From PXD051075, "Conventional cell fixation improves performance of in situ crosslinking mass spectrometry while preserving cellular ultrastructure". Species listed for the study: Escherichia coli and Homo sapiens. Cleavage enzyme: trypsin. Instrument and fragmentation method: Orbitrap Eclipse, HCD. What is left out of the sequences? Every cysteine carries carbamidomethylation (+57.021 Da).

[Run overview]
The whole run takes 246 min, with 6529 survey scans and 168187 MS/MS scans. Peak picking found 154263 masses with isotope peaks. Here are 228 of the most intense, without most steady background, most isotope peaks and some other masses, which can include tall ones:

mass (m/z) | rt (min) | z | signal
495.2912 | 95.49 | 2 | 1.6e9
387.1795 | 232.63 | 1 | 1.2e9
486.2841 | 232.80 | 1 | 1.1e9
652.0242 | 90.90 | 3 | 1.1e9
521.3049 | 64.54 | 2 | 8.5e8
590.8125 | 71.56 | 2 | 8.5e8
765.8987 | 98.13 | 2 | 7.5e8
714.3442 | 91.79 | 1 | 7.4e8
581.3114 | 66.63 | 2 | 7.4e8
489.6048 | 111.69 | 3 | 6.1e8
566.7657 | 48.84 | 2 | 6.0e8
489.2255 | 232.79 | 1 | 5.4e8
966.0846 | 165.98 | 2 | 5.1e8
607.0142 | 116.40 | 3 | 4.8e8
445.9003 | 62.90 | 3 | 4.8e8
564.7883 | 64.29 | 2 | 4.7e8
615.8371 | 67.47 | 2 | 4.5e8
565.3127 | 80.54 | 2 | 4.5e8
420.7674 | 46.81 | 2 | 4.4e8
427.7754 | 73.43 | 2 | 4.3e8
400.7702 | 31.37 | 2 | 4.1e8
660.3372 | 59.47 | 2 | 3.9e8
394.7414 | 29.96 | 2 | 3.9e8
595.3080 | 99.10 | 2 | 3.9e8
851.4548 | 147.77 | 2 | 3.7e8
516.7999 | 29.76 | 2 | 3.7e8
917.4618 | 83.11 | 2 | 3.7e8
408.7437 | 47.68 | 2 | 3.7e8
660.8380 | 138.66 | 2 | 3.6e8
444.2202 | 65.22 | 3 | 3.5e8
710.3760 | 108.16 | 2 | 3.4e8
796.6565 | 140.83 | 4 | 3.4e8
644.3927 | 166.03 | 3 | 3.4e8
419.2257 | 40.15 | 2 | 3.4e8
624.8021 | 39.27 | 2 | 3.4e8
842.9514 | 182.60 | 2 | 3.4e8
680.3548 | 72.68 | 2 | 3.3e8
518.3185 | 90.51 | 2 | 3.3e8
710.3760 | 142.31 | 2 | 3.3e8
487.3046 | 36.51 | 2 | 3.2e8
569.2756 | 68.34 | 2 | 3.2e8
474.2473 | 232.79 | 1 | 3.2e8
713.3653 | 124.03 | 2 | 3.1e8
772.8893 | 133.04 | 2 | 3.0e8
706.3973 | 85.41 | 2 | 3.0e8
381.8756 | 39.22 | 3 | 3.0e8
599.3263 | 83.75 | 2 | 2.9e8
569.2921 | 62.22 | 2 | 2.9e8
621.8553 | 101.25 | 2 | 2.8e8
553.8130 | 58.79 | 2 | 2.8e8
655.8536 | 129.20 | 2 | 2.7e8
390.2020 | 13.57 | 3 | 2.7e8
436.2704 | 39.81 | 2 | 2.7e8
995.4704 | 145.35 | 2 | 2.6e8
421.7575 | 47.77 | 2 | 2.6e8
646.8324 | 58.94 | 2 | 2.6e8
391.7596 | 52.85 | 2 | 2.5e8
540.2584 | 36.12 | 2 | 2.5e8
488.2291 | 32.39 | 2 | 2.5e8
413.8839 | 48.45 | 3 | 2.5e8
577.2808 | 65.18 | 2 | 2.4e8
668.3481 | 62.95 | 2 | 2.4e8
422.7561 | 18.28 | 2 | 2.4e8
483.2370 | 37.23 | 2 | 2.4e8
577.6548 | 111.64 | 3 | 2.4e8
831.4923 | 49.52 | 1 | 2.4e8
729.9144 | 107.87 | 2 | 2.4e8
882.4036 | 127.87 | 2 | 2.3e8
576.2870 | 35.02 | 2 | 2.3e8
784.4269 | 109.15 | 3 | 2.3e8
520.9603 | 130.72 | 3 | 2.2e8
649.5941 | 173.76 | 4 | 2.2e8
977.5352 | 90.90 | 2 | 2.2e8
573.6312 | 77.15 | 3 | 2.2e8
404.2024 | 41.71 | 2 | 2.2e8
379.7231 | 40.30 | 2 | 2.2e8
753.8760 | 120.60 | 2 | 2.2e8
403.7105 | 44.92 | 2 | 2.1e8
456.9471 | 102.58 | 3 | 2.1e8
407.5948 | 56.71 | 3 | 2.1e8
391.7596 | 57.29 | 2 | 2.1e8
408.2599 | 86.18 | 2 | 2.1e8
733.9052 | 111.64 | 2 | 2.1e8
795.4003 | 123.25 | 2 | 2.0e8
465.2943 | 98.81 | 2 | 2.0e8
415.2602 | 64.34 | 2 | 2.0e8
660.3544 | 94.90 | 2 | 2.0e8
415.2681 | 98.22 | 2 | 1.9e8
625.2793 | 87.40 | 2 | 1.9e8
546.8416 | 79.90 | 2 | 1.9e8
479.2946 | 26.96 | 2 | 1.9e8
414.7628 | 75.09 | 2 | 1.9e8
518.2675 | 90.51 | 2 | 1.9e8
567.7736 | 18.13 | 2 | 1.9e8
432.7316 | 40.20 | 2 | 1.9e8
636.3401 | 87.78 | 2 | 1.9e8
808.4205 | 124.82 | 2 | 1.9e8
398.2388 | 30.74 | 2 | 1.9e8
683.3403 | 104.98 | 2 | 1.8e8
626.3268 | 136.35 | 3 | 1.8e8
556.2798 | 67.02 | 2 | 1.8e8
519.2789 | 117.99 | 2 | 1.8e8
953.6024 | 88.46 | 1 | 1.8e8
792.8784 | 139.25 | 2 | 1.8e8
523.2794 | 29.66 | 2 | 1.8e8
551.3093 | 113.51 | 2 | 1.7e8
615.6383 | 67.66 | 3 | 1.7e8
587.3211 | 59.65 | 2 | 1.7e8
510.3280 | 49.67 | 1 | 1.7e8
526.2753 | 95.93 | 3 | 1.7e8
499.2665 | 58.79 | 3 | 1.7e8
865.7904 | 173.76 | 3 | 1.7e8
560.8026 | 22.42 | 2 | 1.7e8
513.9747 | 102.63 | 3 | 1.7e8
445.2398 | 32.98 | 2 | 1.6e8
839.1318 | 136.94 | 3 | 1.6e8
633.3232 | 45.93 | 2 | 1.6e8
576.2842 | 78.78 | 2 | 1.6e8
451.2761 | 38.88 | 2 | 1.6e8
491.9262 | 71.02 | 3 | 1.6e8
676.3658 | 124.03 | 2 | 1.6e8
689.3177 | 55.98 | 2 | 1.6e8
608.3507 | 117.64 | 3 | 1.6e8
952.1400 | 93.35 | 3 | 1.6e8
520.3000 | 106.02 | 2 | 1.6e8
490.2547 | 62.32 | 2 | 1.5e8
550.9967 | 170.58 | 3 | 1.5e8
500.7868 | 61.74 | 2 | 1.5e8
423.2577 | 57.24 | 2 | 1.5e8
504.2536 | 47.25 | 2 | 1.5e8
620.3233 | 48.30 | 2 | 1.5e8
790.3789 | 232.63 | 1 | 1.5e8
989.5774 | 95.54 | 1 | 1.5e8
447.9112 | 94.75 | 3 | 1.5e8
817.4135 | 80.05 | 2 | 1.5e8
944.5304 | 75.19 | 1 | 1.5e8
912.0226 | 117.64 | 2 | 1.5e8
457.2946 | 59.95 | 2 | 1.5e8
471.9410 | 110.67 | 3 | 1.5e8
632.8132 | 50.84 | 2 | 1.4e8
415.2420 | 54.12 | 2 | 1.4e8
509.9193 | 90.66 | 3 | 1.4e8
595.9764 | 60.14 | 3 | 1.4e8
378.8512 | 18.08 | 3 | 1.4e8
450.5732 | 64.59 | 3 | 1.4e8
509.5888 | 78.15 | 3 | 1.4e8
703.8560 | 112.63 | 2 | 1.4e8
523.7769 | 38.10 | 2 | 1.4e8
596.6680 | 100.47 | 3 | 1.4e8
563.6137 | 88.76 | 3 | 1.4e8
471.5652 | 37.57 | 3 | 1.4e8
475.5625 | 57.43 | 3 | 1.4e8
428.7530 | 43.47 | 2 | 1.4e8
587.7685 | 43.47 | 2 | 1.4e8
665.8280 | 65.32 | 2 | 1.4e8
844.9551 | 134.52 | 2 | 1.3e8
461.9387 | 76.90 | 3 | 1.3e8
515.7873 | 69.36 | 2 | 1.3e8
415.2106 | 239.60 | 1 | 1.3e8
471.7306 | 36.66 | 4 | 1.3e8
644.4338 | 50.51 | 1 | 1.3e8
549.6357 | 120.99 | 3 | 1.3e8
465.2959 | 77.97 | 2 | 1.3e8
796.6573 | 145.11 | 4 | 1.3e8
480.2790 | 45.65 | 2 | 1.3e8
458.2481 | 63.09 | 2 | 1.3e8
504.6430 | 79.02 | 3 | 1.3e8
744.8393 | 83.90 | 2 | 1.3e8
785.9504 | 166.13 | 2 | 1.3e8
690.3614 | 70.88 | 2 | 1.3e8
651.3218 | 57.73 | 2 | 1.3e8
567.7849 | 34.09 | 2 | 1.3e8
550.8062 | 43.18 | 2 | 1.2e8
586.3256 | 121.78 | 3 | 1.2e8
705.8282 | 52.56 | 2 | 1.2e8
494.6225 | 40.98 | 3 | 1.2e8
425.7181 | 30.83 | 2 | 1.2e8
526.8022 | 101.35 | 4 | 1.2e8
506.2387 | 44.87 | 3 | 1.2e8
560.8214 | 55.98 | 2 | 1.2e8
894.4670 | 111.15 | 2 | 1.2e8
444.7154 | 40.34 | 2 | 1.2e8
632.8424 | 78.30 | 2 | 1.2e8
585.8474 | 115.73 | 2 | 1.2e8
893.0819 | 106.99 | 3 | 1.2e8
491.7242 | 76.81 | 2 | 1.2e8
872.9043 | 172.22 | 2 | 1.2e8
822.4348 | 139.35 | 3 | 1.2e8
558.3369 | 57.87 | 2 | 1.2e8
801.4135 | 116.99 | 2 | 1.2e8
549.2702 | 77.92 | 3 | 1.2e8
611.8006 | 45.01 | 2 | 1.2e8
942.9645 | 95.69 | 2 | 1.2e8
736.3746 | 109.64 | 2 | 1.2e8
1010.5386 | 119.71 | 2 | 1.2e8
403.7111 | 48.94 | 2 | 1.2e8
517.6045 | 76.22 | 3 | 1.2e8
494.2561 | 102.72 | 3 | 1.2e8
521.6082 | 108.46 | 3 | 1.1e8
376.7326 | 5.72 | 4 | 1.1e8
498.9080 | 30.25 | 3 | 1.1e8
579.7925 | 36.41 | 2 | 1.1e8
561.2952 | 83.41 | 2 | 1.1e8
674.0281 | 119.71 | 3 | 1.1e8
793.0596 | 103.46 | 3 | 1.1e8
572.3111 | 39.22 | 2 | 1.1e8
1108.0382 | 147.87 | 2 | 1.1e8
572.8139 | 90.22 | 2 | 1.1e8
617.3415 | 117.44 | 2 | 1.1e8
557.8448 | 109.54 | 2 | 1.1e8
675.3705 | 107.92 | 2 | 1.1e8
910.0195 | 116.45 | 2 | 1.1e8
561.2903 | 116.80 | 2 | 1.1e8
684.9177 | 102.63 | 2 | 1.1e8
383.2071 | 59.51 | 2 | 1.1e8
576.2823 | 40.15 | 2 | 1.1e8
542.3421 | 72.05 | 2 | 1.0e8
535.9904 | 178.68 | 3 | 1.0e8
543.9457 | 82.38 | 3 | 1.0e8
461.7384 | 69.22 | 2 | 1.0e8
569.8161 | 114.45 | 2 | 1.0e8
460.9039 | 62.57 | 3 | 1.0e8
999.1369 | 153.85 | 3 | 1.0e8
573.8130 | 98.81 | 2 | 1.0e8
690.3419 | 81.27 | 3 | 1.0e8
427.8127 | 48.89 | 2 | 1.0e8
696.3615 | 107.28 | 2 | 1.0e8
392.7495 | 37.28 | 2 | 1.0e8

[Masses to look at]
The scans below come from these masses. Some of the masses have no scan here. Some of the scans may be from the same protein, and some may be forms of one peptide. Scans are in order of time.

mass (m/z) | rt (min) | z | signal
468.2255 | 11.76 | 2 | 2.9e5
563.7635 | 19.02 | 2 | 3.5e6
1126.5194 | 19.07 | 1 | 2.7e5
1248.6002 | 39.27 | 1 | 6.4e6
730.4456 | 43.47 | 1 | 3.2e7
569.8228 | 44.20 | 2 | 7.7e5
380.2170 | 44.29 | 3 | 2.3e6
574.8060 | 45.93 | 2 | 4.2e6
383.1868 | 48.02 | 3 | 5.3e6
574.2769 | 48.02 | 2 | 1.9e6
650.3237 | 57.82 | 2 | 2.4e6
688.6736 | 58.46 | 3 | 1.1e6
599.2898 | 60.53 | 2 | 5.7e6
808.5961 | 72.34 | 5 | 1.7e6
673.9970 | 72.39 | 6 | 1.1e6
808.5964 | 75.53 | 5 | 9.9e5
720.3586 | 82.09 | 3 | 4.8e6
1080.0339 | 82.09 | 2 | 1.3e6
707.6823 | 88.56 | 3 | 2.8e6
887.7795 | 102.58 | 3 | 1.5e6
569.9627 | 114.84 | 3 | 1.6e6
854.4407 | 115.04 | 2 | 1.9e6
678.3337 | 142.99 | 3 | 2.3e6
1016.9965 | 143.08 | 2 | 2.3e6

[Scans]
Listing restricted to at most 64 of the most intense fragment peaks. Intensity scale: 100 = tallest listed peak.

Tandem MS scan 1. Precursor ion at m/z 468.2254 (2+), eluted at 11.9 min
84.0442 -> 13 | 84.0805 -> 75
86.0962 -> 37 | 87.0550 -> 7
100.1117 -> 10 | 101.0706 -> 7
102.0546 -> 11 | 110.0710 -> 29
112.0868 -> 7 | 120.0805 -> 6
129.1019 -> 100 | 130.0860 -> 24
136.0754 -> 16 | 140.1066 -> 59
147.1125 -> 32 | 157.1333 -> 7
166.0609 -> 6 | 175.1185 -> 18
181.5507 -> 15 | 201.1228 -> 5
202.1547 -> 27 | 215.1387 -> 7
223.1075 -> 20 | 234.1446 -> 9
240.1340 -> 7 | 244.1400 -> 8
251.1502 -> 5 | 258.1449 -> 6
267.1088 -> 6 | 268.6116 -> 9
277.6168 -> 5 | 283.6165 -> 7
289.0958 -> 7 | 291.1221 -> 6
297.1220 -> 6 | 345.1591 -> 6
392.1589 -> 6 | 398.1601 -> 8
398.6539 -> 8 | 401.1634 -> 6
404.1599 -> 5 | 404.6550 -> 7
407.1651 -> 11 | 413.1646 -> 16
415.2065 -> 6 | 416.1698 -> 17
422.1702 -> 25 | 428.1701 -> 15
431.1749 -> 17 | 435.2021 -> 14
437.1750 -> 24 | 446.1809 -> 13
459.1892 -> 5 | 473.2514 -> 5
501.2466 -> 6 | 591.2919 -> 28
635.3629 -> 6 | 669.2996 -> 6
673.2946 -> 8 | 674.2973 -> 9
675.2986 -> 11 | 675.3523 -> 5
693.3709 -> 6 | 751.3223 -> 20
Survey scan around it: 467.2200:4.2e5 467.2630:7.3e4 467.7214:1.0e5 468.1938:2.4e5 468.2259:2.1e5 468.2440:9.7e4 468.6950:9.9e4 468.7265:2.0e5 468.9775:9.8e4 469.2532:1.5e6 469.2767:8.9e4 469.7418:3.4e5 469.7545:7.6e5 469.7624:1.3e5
Assignment: K[+56.0262]CGVCQK
Posterior probability: 0.90
Could also be: none found
Fragment assignments:
84.0442 imm(Q-NH3)
84.0805 imm(K-NH3)
101.0706 imm(Q)
129.1019 y1-H2O
130.0860 y1-NH3
147.1125 y1
157.1333 a1
258.1449 y2-NH3
345.1591 b2
435.2021 y3
473.2514 a4
501.2466 b4
591.2919 y5
751.3223 y6

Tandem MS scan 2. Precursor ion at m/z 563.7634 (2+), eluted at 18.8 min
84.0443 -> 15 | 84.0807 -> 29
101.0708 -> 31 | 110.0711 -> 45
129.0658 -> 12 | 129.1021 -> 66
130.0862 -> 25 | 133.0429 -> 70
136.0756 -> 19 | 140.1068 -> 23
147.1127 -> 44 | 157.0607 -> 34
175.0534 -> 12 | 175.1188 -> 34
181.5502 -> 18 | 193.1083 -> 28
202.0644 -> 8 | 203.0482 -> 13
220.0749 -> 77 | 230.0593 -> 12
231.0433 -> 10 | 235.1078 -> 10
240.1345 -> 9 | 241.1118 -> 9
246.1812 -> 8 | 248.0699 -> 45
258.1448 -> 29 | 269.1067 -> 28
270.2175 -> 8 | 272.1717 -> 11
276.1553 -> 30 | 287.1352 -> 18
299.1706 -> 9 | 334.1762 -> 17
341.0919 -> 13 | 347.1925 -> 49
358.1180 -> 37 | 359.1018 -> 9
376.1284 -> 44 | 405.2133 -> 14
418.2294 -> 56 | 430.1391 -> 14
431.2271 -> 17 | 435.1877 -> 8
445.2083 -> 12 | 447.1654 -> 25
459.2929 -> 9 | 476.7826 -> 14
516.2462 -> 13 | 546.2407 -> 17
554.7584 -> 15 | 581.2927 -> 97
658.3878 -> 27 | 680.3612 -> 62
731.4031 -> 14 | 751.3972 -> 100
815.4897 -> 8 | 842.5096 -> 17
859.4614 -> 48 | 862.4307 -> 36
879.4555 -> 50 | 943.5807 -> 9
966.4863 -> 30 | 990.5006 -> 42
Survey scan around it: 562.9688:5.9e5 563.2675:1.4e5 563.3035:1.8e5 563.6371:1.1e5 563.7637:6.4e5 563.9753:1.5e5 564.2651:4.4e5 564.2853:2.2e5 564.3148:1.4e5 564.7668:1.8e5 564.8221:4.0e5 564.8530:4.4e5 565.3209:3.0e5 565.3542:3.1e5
Assignment: CSQAVYAAEK
Posterior probability: 0.99
Could also be: none found
Fragment assignments:
84.0443 imm(E-H2O)
84.0807 imm(K-NH3)
101.0708 imm(Q)
129.1021 y1-H2O
130.0862 y1-NH3
133.0429 a1
136.0756 imm(Y)
147.1127 y1
220.0749 a2
230.0593 b2-H2O
235.1078 YA internal
248.0699 b2
258.1448 y2-H2O
276.1553 y2
287.1352 SQA internal
299.1706 QAV internal
334.1762 AVY internal
347.1925 y3
358.1180 b3-H2O
359.1018 b3-NH3
376.1284 b3
405.2133 AVYA internal
418.2294 y4
430.1391 b4-NH3
431.2271 y8-H2O++
435.1877 YAAE internal
447.1654 b4
554.7584 parent-H2O++
581.2927 y5
680.3612 y6
751.3972 y7
862.4307 y8-NH3
879.4555 y8
966.4863 y9

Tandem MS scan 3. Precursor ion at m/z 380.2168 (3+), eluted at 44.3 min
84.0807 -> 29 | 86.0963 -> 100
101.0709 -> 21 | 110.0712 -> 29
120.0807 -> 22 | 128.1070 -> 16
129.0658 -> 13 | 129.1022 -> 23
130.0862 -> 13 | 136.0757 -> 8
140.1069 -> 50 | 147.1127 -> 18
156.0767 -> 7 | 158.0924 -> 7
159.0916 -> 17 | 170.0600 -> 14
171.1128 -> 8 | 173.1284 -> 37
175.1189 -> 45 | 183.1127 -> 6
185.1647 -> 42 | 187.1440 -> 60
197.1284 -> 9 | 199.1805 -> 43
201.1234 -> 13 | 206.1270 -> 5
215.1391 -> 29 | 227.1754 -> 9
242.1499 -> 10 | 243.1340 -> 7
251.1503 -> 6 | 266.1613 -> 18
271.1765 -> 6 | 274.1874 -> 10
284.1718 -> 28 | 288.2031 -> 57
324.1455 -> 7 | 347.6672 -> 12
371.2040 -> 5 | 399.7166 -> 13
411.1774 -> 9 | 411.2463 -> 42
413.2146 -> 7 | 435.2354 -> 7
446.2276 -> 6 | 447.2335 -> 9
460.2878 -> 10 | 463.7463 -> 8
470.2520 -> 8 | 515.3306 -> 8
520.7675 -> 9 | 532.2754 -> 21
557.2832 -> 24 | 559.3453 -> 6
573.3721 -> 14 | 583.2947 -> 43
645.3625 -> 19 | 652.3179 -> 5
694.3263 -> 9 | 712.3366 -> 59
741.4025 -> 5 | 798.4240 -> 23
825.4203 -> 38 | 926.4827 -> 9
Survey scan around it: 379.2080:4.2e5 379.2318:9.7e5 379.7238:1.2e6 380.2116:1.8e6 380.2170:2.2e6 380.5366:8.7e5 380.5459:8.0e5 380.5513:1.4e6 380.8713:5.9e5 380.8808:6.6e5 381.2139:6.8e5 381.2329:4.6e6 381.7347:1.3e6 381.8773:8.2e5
Assignment: VIGAGK[+56.0262]SWHK
Posterior probability: 0.90
Could also be: none found
Fragment assignments:
84.0807 imm(K-NH3)
86.0963 imm(L/I)
110.0712 imm(H)
129.1022 y1-H2O
130.0862 y1-NH3
147.1127 y1
159.0916 imm(W)
185.1647 a2
242.1499 IGA internal
266.1613 y2-H2O
284.1718 y2
371.2040 y5++
399.7166 y6++
411.1774 SWH internal
435.2354 y7++
463.7463 y8++
470.2520 y3
557.2832 y4
741.4025 y5
798.4240 y6
926.4827 y8

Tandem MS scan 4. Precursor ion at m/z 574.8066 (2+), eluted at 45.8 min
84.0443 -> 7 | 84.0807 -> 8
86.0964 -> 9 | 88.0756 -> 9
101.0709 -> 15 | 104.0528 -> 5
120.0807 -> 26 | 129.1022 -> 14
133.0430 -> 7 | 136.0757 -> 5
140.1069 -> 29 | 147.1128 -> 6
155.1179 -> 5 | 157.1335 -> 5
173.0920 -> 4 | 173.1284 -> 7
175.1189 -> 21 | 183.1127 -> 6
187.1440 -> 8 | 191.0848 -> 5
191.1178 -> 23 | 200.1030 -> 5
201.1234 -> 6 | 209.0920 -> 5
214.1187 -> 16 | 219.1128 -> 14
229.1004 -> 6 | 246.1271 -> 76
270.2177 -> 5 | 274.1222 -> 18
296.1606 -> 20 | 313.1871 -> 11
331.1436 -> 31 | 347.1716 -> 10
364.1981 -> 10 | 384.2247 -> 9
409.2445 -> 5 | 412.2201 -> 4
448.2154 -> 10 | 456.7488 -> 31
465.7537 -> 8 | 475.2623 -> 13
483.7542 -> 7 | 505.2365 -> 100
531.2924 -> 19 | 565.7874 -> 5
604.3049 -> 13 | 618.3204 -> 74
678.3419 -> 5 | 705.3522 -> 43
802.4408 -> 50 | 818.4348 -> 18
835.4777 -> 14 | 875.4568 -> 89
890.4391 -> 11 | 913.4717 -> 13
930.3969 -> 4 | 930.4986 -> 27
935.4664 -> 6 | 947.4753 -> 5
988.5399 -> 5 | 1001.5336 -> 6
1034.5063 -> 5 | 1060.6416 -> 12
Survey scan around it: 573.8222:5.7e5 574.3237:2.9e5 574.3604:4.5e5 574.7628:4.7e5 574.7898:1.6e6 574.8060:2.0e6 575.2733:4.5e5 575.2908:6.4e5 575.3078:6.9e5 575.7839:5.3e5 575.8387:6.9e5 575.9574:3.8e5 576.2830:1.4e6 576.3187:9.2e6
Assignment: FAQK[+56.0262]IGGSER
Posterior probability: 0.90
Could also be: none found
Fragment assignments:
84.0443 imm(E-H2O)
86.0964 imm(L/I)
101.0709 imm(Q)
120.0807 imm(F)
175.1189 y1
191.1178 a2
200.1030 AQ internal
219.1128 b2
313.1871 QK[+56.0262] internal
347.1716 b3
384.2247 AQK[+56.0262] internal
448.2154 y4
456.7488 y8-H2O++
465.7537 y8++
505.2365 y5
531.2924 b4
618.3204 y6
802.4408 y7
913.4717 y8-NH3
930.4986 y8
1001.5336 y9

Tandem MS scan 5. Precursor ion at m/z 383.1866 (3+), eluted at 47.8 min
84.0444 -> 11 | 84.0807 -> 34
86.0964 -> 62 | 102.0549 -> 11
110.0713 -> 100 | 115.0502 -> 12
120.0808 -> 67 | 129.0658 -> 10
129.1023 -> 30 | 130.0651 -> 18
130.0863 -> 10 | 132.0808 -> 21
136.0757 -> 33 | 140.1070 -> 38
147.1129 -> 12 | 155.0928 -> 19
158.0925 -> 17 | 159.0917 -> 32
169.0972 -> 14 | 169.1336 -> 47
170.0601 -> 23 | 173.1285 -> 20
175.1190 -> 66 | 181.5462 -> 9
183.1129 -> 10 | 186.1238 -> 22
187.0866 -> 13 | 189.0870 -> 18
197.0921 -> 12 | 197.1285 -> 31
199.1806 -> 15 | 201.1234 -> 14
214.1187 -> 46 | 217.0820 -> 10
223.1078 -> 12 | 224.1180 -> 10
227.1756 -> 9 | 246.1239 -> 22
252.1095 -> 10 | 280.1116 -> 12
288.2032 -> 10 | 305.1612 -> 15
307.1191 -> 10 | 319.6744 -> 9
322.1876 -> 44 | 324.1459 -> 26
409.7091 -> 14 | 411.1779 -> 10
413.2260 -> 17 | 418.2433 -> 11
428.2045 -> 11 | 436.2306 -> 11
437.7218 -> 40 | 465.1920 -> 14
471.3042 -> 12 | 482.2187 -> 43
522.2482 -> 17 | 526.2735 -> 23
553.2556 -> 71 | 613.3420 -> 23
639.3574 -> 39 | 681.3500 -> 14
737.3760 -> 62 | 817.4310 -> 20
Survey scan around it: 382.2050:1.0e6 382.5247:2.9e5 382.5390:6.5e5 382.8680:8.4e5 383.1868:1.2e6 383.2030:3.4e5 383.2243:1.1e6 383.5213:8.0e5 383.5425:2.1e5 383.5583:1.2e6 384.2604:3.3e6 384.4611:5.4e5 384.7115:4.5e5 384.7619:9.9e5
Assignment: SWHK[+56.0262]ACFR
Posterior probability: 0.90
Could also be: none found
Fragment assignments:
110.0713 imm(H)
120.0808 imm(F)
158.0925 y1-NH3
159.0917 imm(W)
175.1190 y1
246.1239 a2
305.1612 y2-NH3
322.1876 y2
324.1459 WH internal
411.1779 b3
437.7218 y6++
465.1920 y3-NH3
482.2187 y3
522.2482 y7-NH3++
553.2556 y4
737.3760 y5

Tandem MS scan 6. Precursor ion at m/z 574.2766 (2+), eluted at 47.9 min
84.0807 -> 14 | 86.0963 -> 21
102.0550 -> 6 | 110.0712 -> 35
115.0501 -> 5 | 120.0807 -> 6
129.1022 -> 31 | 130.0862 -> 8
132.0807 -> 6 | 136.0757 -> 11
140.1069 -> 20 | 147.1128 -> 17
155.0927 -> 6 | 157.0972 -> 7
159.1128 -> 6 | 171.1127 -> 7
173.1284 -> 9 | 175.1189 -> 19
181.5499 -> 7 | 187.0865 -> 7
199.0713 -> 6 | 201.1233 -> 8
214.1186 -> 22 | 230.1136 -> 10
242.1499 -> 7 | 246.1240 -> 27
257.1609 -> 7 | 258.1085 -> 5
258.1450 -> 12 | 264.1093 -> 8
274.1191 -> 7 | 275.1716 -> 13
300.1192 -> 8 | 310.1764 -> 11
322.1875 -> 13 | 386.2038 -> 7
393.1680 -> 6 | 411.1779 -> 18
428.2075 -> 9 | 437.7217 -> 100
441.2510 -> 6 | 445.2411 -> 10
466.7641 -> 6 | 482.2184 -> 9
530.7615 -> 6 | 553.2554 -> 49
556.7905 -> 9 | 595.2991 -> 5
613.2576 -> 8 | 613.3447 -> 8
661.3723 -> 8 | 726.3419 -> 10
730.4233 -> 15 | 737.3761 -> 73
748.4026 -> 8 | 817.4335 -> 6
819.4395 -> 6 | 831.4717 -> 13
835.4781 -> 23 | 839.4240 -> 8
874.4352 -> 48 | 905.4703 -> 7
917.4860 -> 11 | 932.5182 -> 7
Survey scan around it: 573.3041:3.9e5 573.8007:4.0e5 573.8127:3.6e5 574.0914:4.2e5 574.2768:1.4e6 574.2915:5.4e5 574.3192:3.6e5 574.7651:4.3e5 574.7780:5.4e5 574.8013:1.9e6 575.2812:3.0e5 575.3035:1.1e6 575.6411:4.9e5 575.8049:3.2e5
The same neutral mass as scan 5, at another charge and at about the same time. Shared peaks include scan 5's b3, y1, y2, y3, y4, y5 and y6++.
Assignment: SWHK[+56.0262]ACFR
Posterior probability: 0.90
Could also be: none found
Fragment assignments:
110.0712 imm(H)
120.0807 imm(F)
175.1189 y1
246.1240 a2
274.1191 b2
322.1875 y2
393.1680 b3-H2O
411.1779 b3
437.7217 y6++
482.2184 y3
530.7615 y7++
553.2554 y4
595.2991 b4
737.3761 y5
874.4352 y6

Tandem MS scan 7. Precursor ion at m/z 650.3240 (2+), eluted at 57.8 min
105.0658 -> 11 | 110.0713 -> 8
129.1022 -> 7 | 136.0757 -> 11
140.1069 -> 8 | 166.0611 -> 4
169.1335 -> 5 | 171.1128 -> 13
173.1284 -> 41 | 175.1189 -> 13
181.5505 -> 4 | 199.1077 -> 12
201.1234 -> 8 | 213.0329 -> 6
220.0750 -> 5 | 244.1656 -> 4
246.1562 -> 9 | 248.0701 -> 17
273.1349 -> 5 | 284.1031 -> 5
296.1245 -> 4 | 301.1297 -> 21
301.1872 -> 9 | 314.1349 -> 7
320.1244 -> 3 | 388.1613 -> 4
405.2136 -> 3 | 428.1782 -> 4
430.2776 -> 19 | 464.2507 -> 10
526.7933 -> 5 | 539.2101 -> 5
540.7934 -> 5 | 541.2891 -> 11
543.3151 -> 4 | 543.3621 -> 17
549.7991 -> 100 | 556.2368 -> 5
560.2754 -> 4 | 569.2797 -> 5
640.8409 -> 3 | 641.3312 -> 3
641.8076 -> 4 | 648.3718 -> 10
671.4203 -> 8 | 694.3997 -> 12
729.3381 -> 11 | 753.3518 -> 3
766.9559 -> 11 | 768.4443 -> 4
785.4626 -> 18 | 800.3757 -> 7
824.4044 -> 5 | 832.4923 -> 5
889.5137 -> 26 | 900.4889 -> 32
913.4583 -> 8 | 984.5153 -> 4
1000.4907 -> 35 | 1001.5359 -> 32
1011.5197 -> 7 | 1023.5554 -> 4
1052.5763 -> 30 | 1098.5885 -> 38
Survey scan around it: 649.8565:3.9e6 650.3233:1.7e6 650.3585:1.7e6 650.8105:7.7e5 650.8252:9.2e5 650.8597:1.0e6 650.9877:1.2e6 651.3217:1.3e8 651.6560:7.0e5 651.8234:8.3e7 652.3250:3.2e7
Assignment: SCYGK[+56.0262]K[+56.0262]YGPK
Posterior probability: 0.90
Could also be: none found
Fragment assignments:
129.1022 y1-H2O
136.0757 imm(Y)
220.0750 a2
244.1656 y2
248.0701 b2
301.1872 y3
464.2507 y4
526.7933 y8++
641.8076 parent-NH3++
648.3718 y5
832.4923 y6
889.5137 y7
1052.5763 y8

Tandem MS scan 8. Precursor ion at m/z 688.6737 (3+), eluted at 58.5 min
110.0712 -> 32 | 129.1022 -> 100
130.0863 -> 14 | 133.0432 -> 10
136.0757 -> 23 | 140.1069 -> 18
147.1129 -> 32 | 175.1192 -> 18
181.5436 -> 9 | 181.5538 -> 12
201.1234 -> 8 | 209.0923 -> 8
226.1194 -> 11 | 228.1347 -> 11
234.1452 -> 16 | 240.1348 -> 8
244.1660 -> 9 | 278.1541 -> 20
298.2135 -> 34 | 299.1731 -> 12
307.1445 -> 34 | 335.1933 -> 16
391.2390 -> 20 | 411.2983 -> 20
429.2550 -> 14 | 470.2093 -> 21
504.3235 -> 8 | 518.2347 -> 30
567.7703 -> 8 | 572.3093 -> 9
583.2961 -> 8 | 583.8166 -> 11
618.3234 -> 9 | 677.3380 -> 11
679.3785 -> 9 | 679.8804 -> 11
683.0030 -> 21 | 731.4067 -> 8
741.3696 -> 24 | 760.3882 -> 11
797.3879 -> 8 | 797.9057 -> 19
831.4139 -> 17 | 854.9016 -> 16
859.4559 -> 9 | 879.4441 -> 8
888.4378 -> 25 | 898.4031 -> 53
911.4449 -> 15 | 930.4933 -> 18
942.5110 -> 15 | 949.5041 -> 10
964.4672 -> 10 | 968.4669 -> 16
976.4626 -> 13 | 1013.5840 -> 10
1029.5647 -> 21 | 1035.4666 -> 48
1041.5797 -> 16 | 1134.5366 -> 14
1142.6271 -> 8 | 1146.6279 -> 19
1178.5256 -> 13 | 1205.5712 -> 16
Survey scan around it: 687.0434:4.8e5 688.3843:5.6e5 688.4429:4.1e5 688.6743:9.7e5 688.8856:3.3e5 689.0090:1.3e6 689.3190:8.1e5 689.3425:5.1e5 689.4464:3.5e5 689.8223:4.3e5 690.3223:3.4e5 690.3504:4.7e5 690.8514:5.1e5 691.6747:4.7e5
Assignment: KNLDSTTVAVHGEEIYCK
Posterior probability: 0.99
Could also be: none found
Fragment assignments:
110.0712 imm(H)
129.1022 y1-H2O
130.0863 y1-NH3
133.0432 imm(C(cam))
136.0757 imm(Y)
147.1129 y1
201.1234 TV internal
226.1194 b2-NH3
228.1347 NL internal
307.1445 y2
470.2093 y3
518.2347 y8++
567.7703 y9++
583.2961 y4
583.8166 b11++
683.0030 parent-NH3+++
741.3696 b14++
760.3882 b7
797.3879 y14++
797.9057 b15++
854.9016 y15++
859.4559 b8
879.4441 b16++
898.4031 y7
911.4449 y16++
930.4933 b9
968.4669 y17++
1029.5647 b10
1035.4666 y8
1134.5366 y9
1205.5712 y10

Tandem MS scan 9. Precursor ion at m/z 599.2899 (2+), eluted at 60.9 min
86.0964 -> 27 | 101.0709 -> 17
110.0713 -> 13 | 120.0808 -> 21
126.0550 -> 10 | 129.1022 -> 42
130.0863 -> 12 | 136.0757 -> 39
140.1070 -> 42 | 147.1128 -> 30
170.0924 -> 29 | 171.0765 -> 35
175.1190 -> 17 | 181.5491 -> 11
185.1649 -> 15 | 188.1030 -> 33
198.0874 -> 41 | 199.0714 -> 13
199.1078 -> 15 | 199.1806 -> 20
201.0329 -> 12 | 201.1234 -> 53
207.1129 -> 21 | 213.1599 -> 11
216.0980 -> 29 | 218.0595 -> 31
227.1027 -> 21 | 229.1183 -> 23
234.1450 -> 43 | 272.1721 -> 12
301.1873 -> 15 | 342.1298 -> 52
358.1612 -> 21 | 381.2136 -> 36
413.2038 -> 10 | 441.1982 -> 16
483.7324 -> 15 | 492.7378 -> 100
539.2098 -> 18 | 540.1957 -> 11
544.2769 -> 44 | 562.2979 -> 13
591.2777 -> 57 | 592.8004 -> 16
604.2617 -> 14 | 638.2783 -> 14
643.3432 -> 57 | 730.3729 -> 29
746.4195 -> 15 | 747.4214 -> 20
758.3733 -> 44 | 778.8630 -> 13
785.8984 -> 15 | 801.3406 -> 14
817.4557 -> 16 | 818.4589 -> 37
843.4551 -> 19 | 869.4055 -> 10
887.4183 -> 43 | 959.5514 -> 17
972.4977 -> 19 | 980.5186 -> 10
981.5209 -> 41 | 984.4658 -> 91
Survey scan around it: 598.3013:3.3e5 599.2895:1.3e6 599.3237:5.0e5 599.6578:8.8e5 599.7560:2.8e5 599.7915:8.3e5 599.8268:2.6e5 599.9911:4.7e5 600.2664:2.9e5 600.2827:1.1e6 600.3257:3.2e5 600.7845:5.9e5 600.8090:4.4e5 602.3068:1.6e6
Assignment: GCYAK[+56.0262]NFGPK
Posterior probability: 0.40
Could also be: none found
Fragment assignments:
120.0808 imm(F)
129.1022 y1-H2O
130.0863 y1-NH3
136.0757 imm(Y)
147.1128 y1
218.0595 b2
301.1873 y3
562.2979 y5
746.4195 y6
817.4557 y7
980.5186 y8

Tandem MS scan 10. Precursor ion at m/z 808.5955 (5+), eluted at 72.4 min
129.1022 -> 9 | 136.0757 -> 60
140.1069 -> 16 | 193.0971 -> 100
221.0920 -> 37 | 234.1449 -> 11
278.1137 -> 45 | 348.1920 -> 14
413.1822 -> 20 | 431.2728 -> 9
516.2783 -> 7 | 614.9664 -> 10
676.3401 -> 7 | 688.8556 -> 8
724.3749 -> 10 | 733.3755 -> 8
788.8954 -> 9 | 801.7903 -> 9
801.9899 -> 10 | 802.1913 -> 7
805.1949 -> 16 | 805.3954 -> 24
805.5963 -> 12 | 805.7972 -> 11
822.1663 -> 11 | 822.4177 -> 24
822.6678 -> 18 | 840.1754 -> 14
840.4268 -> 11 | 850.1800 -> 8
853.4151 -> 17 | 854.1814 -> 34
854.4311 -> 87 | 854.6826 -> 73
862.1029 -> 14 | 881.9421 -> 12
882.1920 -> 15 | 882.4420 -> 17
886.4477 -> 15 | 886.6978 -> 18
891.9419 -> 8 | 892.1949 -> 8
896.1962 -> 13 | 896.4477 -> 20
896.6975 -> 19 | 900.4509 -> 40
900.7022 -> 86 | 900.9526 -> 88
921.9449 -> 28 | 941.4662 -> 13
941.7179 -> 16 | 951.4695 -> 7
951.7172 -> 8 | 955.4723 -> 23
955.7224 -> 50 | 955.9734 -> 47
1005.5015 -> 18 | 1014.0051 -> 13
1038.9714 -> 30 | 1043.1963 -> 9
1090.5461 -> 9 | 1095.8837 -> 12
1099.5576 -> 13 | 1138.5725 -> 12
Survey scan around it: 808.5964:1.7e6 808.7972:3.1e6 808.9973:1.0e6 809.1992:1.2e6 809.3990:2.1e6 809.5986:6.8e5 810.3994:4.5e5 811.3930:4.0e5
Assignment: GYGYGQGAGTLSTDKGESLGIK[+56.0262]HEEAPGHRPTTNPNASK
Posterior probability: 0.35
Could also be: none found
Fragment assignments:
129.1022 y1-H2O
136.0757 imm(Y)
193.0971 a2
221.0920 b2
234.1449 y2
278.1137 b3
516.2783 y5
614.9664 y17+++
676.3401 y18+++
688.8556 y13++
724.3749 y14++
788.8954 y15++
805.1949 parent-NH3^5
805.3954 parent-NH3^5 iso1
805.5963 parent-NH3^5 iso2
805.7972 parent-NH3^5 iso3
853.4151 y16++
1005.5015 y28+++
1014.0051 y18++
1043.1963 y29+++
1095.8837 y31+++
1138.5725 y33+++

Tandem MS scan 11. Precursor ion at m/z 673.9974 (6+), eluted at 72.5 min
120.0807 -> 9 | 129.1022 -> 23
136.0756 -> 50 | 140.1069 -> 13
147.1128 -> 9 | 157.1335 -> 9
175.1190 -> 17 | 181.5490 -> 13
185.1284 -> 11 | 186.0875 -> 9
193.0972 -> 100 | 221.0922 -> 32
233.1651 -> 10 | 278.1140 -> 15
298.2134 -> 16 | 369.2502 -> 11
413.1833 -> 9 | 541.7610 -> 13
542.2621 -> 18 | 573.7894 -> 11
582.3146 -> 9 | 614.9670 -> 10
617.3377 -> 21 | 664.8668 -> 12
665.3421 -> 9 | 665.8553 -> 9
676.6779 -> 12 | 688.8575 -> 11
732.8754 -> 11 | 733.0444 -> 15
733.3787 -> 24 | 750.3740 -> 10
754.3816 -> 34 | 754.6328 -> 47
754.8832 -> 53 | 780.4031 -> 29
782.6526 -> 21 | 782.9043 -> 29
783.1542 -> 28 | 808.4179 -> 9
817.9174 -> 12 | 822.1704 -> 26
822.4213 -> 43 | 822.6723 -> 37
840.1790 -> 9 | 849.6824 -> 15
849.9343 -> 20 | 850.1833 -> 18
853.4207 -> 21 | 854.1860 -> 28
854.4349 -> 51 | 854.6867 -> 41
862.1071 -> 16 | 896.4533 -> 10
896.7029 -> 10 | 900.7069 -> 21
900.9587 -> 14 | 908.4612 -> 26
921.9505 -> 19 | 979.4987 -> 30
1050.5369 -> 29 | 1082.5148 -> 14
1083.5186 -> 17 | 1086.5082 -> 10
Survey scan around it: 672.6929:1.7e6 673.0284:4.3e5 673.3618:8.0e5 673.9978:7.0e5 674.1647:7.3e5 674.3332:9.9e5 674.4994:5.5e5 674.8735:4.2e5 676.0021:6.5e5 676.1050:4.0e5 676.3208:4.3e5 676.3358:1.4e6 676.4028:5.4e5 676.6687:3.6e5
Assignment: GYGYGQGAGTLSTDKGESLGIK[+56.0262]HEEAPGHRPTTNPNASK
Posterior probability: 0.15
Could also be: GYGYGQGAGTLSTDK[+56.0262]GESLGIKHEEAPGHRPTTNPNASK [0.15]
Same sequence; the site is what is uncertain.
Fragment assignments, assuming the first:
129.1022 y1-H2O
136.0756 imm(Y)
147.1128 y1
186.0875 GAG internal
193.0972 a2
221.0922 b2
278.1140 b3
614.9670 y17+++
688.8575 y13++
853.4207 y16++
921.9505 y17++

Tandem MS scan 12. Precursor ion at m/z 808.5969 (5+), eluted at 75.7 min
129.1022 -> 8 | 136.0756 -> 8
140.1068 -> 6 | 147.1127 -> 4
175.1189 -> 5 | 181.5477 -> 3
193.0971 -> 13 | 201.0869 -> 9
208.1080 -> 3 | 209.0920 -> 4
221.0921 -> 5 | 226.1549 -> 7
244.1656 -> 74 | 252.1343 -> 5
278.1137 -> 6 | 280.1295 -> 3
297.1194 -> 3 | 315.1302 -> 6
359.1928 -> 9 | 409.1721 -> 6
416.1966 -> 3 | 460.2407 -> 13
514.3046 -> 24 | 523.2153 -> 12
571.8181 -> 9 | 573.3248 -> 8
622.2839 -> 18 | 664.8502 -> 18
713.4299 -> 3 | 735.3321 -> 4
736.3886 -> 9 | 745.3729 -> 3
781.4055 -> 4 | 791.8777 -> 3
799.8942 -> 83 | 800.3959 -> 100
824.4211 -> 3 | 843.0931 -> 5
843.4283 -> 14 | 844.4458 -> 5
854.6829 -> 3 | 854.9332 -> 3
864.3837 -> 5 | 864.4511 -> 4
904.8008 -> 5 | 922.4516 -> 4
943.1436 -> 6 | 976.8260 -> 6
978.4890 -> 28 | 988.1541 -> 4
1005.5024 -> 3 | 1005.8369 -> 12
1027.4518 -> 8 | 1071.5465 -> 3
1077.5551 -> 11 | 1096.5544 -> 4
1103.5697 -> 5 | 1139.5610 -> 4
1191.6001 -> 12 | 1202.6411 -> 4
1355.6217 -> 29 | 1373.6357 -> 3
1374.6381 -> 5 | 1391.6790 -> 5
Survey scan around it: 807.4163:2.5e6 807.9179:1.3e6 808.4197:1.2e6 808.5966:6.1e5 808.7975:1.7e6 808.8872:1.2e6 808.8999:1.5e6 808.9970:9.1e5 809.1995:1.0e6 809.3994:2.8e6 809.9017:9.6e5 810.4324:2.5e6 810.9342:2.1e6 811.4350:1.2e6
Assignment: GYGYGQGAGTLSTDKGESLGIK[+56.0262]HEEAPGHRPTTNPNASK
Posterior probability: 0.15
Could also be: GYGYGQGAGTLSTDK[+56.0262]GESLGIKHEEAPGHRPTTNPNASK [0.10]
Same sequence; the site is what is uncertain.
Fragment assignments, assuming the first:
129.1022 y1-H2O
136.0756 imm(Y)
147.1127 y1
193.0971 a2
221.0921 b2
278.1137 b3
1005.5024 y28+++

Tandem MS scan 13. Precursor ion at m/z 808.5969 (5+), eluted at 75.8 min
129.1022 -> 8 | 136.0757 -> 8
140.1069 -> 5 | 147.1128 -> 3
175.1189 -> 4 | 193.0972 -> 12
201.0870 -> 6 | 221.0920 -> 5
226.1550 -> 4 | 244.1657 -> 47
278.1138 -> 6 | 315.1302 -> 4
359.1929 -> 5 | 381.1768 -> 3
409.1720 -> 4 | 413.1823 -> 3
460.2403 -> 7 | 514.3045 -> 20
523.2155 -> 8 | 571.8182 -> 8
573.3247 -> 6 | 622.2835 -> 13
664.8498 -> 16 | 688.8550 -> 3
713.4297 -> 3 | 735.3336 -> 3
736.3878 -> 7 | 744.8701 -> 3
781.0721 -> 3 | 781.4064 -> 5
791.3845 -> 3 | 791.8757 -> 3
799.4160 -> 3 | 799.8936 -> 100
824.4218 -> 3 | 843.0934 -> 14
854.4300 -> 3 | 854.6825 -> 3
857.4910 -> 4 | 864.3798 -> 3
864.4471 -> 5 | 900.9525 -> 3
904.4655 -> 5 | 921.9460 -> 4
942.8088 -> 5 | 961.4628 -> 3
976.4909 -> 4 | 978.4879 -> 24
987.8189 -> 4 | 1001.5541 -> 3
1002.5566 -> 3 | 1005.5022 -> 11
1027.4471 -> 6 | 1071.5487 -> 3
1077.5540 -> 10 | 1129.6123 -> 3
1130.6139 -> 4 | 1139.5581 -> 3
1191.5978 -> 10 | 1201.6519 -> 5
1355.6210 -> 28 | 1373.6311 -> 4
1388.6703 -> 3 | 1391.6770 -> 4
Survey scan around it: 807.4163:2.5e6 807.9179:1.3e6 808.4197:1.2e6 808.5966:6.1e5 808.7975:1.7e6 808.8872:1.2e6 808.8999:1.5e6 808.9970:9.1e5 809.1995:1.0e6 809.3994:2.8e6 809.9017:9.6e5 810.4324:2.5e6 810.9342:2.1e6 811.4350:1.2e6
Assignment: GYGYGQGAGTLSTDK[+56.0262]GESLGIKHEEAPGHRPTTNPNASK
Posterior probability: 0.15
Could also be: GYGYGQGAGTLSTDKGESLGIK[+56.0262]HEEAPGHRPTTNPNASK [0.15]
Same sequence; the site is what is uncertain.
Fragment assignments, assuming the first:
129.1022 y1-H2O
136.0757 imm(Y)
147.1128 y1
193.0972 a2
221.0920 b2
278.1138 b3
688.8550 y13++
781.0721 y22+++
781.4064 y22+++ iso1
843.0934 y24+++
904.4655 y25+++
921.9460 y17++
942.8088 y26+++
976.4909 y27+++
1005.5022 y28+++

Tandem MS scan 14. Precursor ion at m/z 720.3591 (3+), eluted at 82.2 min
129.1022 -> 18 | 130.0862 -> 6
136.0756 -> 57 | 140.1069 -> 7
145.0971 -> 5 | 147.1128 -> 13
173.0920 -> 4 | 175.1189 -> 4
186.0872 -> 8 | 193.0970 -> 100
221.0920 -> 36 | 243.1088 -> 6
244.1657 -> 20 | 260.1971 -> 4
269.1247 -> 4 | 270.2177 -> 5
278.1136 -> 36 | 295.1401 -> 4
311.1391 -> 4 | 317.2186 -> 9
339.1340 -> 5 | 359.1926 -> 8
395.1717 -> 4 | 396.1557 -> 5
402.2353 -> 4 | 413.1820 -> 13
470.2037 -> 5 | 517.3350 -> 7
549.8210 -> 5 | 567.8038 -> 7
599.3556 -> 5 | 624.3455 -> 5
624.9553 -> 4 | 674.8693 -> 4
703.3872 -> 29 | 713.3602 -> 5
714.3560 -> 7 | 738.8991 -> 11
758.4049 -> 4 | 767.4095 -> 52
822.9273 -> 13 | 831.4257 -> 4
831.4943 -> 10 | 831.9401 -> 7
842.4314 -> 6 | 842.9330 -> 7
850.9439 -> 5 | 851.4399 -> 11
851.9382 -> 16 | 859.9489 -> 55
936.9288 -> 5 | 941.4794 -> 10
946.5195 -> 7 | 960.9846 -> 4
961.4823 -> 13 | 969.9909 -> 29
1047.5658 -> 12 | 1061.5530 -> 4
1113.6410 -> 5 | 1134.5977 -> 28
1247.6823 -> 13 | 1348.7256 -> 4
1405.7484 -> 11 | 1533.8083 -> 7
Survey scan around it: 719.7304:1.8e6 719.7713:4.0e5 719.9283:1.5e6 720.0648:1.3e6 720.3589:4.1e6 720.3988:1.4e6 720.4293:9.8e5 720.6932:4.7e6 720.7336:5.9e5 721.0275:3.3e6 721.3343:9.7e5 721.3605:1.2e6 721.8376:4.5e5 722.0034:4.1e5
Assignment: GYGYGQGAGTLSTDKGESLGIK
Posterior probability: 0.99
Could also be: none found
Fragment assignments:
129.1022 y1-H2O
130.0862 y1-NH3
136.0756 imm(Y)
147.1128 y1
186.0872 GQ internal
193.0970 a2
221.0920 b2
243.1088 GQG internal
260.1971 y2
278.1136 b3
317.2186 y3
359.1926 GTLS internal
517.3350 y5
567.8038 y11++
624.3455 y12++
674.8693 y13++
714.3560 parent-H2O+++
738.8991 y15++
758.4049 y16-H2O++
767.4095 y16++
822.9273 y17-NH3++
831.4943 y8
850.9439 y18-H2O++
851.4399 y18-NH3++
851.9382 y18-NH3++ iso1
859.9489 y18++
941.4794 y19++
946.5195 y9
960.9846 y20-H2O++
961.4823 y20-NH3++
969.9909 y20++
1047.5658 y10
1134.5977 y11
1247.6823 y12
1348.7256 y13
1405.7484 y14
1533.8083 y16

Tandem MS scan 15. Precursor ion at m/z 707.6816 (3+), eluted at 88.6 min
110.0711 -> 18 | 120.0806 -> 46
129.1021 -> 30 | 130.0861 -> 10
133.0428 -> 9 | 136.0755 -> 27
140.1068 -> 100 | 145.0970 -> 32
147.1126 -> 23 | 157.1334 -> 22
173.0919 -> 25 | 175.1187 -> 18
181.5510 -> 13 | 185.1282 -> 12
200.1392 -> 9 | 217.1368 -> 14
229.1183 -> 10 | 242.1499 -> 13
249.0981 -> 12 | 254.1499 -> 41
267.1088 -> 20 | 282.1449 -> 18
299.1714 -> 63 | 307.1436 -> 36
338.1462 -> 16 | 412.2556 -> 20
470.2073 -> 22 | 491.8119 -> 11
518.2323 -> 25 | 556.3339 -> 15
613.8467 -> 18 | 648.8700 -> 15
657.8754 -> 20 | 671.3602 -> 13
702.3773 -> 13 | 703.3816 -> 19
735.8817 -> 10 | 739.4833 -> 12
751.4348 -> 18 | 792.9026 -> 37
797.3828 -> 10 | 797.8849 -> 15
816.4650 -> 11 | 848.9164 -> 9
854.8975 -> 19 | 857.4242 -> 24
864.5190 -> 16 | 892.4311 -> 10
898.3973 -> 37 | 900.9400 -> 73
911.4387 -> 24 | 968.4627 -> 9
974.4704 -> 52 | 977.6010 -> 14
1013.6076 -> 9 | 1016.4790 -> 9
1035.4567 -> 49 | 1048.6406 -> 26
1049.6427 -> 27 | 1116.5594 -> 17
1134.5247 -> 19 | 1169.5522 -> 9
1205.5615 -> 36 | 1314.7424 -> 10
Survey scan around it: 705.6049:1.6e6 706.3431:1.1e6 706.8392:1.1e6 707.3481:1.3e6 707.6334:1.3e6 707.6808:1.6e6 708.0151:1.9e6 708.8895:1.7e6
Assignment: K[+56.0262]NLDSTTVAVHGEEIYCK isolated at M+1
Posterior probability: 0.75
Could also be: none found
Fragment assignments:
110.0711 imm(H)
129.1021 y1-H2O
130.0861 y1-NH3
133.0428 imm(C(cam))
136.0755 imm(Y)
147.1126 y1
157.1334 a1
282.1449 b2-NH3
299.1714 b2
307.1436 y2
412.2556 b3
470.2073 y3
518.2323 y8++
797.3828 y14++
797.8849 y14++ iso1
854.8975 y15++
898.3973 y7
911.4387 y16++
968.4627 y17++
1035.4567 y8
1134.5247 y9
1205.5615 y10

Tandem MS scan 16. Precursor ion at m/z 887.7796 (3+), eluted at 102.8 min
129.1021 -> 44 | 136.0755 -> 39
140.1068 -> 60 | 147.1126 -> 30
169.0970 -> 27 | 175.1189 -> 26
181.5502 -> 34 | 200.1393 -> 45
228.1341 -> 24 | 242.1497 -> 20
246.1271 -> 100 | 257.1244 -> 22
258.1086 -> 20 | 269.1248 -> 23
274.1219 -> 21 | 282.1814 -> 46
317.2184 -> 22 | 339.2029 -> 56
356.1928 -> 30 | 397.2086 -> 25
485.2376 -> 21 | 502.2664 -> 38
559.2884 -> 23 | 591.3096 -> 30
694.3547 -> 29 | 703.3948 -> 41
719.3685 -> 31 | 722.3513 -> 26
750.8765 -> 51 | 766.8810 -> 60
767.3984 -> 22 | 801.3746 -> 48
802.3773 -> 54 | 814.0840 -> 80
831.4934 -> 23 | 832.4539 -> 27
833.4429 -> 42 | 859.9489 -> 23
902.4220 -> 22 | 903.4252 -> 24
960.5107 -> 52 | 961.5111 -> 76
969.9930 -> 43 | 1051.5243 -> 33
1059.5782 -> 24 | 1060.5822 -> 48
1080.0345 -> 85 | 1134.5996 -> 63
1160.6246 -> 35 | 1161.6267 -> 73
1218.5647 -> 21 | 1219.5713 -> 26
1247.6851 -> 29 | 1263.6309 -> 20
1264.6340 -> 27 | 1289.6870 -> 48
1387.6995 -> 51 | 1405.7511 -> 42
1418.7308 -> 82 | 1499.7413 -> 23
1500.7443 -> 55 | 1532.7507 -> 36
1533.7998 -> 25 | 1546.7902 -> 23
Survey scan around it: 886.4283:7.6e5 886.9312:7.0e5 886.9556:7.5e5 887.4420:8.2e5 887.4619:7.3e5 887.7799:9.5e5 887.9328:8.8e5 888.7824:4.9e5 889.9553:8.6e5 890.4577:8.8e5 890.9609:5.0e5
Assignment: YGPK[+56.0262]GYGYGQGAGTLSTDKGESLGIK isolated at M+1
Posterior probability: 0.40
Could also be: none found
Fragment assignments:
129.1021 y1-H2O
136.0755 imm(Y)
147.1126 y1
257.1244 QGA internal
317.2184 y3
339.2029 GPK[+56.0262] internal
485.2376 b4-NH3
502.2664 b4
559.2884 b5
694.3547 a6
703.3948 y7
722.3513 b6
814.0840 y24+++
831.4934 y8
859.9489 y18++
969.9930 y20++
1051.5243 y21++
1080.0345 y22++
1134.5996 y11
1247.6851 y12
1405.7511 y14
1533.7998 y16

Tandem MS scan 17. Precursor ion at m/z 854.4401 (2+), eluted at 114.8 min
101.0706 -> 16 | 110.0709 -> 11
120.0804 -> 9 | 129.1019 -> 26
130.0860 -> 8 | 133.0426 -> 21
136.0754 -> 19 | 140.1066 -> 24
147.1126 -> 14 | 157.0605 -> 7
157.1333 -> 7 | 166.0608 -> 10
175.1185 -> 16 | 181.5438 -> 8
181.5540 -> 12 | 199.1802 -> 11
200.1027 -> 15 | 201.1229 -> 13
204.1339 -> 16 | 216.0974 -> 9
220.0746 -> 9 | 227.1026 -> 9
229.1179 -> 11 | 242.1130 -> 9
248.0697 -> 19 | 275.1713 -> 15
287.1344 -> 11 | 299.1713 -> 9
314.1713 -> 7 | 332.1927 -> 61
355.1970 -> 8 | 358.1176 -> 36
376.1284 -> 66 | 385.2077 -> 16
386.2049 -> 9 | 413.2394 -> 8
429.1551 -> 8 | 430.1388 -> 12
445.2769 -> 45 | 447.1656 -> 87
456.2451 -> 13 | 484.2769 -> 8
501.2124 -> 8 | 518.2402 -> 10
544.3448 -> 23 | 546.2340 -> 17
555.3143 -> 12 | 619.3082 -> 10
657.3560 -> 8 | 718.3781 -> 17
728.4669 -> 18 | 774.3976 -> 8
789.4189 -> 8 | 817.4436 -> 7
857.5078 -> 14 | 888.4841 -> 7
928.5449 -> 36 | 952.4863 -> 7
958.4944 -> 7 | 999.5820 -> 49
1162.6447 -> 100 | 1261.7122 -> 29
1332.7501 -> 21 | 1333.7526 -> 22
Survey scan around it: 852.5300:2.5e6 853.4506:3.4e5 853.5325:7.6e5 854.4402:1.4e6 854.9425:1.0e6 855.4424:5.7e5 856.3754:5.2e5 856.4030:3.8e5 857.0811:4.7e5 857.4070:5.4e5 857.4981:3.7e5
Compared with scan 2, this peptide measures about 581.35 Da heavier. Recurring here: scan 2's b2, b3, b4 and y1. Shifted by that mass: that scan's y2 to 857.5078 (y8 here), y3 to 928.5449 (y9 here), y4 to 999.5820 (y10 here), y5 to 1162.6447 (y11 here), y6 to 1261.7122 (y12 here).
Assignment: CSQAVYAAEK[+56.0262]VIGAGK
Posterior probability: 0.90
Could also be: none found
Fragment assignments:
101.0706 imm(Q)
129.1019 y1-H2O
130.0860 y1-NH3
133.0426 a1
136.0754 imm(Y)
147.1126 y1
200.1027 QA internal
204.1339 y2
216.0974 SQ internal
220.0746 a2
248.0697 b2
275.1713 y3
287.1344 SQA internal
299.1713 QAV internal
314.1713 EK[+56.0262] internal
332.1927 y4
358.1176 b3-H2O
376.1284 b3
385.2077 AEK[+56.0262] internal
386.2049 SQAV internal
413.2394 EK[+56.0262]V internal
429.1551 b4-H2O
430.1388 b4-NH3
445.2769 y5
447.1656 b4
456.2451 AAEK[+56.0262] internal
484.2769 AEK[+56.0262]V internal
518.2402 a5
544.3448 y6
546.2340 b5
728.4669 y7
857.5078 y8
928.5449 y9
999.5820 y10
1162.6447 y11
1261.7122 y12
1332.7501 y13
1333.7526 y13 iso1

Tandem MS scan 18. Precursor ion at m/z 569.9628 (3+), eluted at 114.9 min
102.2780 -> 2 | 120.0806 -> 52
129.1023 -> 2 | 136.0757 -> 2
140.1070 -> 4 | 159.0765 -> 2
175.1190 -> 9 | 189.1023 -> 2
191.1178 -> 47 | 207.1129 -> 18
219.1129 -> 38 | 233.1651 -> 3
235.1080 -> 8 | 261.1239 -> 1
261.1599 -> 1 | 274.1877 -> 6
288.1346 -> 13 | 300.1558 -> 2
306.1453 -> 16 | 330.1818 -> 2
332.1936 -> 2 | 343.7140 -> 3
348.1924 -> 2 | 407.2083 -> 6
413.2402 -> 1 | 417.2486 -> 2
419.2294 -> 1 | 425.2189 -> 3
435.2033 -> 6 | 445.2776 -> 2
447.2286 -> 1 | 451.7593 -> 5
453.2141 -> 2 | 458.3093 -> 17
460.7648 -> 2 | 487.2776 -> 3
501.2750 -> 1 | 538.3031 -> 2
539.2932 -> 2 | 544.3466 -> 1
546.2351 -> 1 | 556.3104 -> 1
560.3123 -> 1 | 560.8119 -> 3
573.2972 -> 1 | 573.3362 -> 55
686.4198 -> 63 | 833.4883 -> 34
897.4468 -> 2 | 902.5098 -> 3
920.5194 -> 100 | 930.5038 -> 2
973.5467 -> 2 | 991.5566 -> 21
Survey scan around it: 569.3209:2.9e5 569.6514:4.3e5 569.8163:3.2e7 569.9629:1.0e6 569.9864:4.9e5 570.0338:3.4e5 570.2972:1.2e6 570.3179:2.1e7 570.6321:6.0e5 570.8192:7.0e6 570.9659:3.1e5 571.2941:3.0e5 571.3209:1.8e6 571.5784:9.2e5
Assignment: CSQAVYAAEK[+56.0262]VIGAGK
Posterior probability: 0.30
Could also be: none found
Fragment assignments:
129.1023 y1-H2O
136.0757 imm(Y)
332.1936 y4
445.2776 y5
544.3466 y6
546.2351 b5

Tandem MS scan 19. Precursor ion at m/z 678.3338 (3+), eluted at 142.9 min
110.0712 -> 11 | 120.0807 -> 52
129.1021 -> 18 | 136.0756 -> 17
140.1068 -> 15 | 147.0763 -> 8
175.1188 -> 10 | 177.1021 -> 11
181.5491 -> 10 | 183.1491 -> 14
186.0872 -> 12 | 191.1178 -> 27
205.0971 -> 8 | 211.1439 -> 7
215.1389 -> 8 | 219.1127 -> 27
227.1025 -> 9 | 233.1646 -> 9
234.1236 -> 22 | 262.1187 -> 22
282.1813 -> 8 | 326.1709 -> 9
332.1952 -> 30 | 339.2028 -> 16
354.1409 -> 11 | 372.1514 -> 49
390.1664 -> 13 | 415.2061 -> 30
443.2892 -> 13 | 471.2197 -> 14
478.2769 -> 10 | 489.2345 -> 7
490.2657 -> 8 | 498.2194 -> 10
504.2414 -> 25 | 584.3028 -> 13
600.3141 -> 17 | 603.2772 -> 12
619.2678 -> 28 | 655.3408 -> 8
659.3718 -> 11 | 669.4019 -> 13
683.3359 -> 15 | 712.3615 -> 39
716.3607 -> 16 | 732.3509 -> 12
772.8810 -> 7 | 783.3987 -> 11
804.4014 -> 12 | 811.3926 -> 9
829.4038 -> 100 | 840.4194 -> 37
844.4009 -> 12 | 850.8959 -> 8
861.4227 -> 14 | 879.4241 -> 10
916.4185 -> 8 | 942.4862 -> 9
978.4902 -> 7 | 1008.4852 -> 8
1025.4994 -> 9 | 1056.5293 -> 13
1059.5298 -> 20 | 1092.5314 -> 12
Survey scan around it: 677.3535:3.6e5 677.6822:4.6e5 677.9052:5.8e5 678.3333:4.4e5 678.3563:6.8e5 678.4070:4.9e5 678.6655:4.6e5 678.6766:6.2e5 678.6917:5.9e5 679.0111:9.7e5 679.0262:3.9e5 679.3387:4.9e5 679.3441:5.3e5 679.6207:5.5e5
Assignment: NFGPK[+56.0262]GFGFGQGAGALVHSE
Posterior probability: 0.85
Could also be: none found
Fragment assignments:
110.0712 imm(H)
120.0807 imm(F)
186.0872 GAG internal
234.1236 a2
262.1187 b2
339.2028 GPK[+56.0262] internal
354.1409 y3-H2O
372.1514 y3
471.2197 y4
584.3028 y5
600.3141 b5
655.3408 y6
712.3615 y7
772.8810 b16-H2O++
783.3987 y8
804.4014 b7
840.4194 y9
844.4009 b8-NH3
861.4227 b8
1008.4852 b9
1025.4994 y11

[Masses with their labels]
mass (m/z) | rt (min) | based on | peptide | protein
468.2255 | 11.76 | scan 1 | K[+56.0262]CGVCQK | CSRP1
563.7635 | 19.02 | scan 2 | CSQAVYAAEK | CSRP1
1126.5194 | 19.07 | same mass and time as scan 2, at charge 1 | CSQAVYAAEK | CSRP1
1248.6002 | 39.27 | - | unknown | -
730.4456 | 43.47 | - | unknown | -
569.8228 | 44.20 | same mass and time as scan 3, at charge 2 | VIGAGK[+56.0262]SWHK | CSRP1
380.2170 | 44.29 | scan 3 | VIGAGK[+56.0262]SWHK | CSRP1
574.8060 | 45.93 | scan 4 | FAQK[+56.0262]IGGSER | CSRP1
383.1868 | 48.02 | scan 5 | SWHK[+56.0262]ACFR | CSRP1
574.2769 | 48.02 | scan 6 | SWHK[+56.0262]ACFR | CSRP1
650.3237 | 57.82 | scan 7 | SCYGK[+56.0262]K[+56.0262]YGPK | CSRP1 (or a close relative)
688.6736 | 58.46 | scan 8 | KNLDSTTVAVHGEEIYCK | CSRP1
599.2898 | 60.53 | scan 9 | GCYAK[+56.0262]NFGPK (only a guess) | CSRP1 (or a close relative), if the peptide is right
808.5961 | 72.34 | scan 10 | GYGYGQGAGTLSTDKGESLGIK[+56.0262]HEEAPGHRPTTNPNASK (only a guess) | CSRP1, if the peptide is right
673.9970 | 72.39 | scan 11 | GYGYGQGAGTLSTDKGESLGIK[+56.0262]HEEAPGHRPTTNPNASK (only a guess) | CSRP1, if the peptide is right
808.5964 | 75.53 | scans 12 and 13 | GYGYGQGAGTLSTDK[+56.0262]GESLGIKHEEAPGHRPTTNPNASK (only a guess) | CSRP1, if the peptide is right
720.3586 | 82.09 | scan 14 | GYGYGQGAGTLSTDKGESLGIK | CSRP1
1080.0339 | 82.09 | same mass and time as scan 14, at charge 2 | GYGYGQGAGTLSTDKGESLGIK | CSRP1
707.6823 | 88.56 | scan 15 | K[+56.0262]NLDSTTVAVHGEEIYCK isolated at M+1 (uncertain) | CSRP1, if the peptide is right
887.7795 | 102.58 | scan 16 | YGPK[+56.0262]GYGYGQGAGTLSTDKGESLGIK isolated at M+1 (only a guess) | CSRP1, if the peptide is right
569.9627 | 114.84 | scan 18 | CSQAVYAAEK[+56.0262]VIGAGK (only a guess) | CSRP1, if the peptide is right
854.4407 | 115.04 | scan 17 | CSQAVYAAEK[+56.0262]VIGAGK | CSRP1
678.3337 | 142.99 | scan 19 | NFGPK[+56.0262]GFGFGQGAGALVHSE | CSRP1
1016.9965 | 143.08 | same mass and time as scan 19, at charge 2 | NFGPK[+56.0262]GFGFGQGAGALVHSE | CSRP1

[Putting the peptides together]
- Scans 1, 2, 3, 4, 5, 6, 7, 8, 14, 17 and 19: 10 peptides of Cysteine and glycine-rich protein 1 (CSRP1, P21291). These scans cover residues 9-15, 42-91, 109-118, 122-145 and 174-193 of its 193 residues. 1 of the peptides could also come from a close relative. Scans 9, 10, 11, 12, 13, 15, 16 and 18 may belong here too.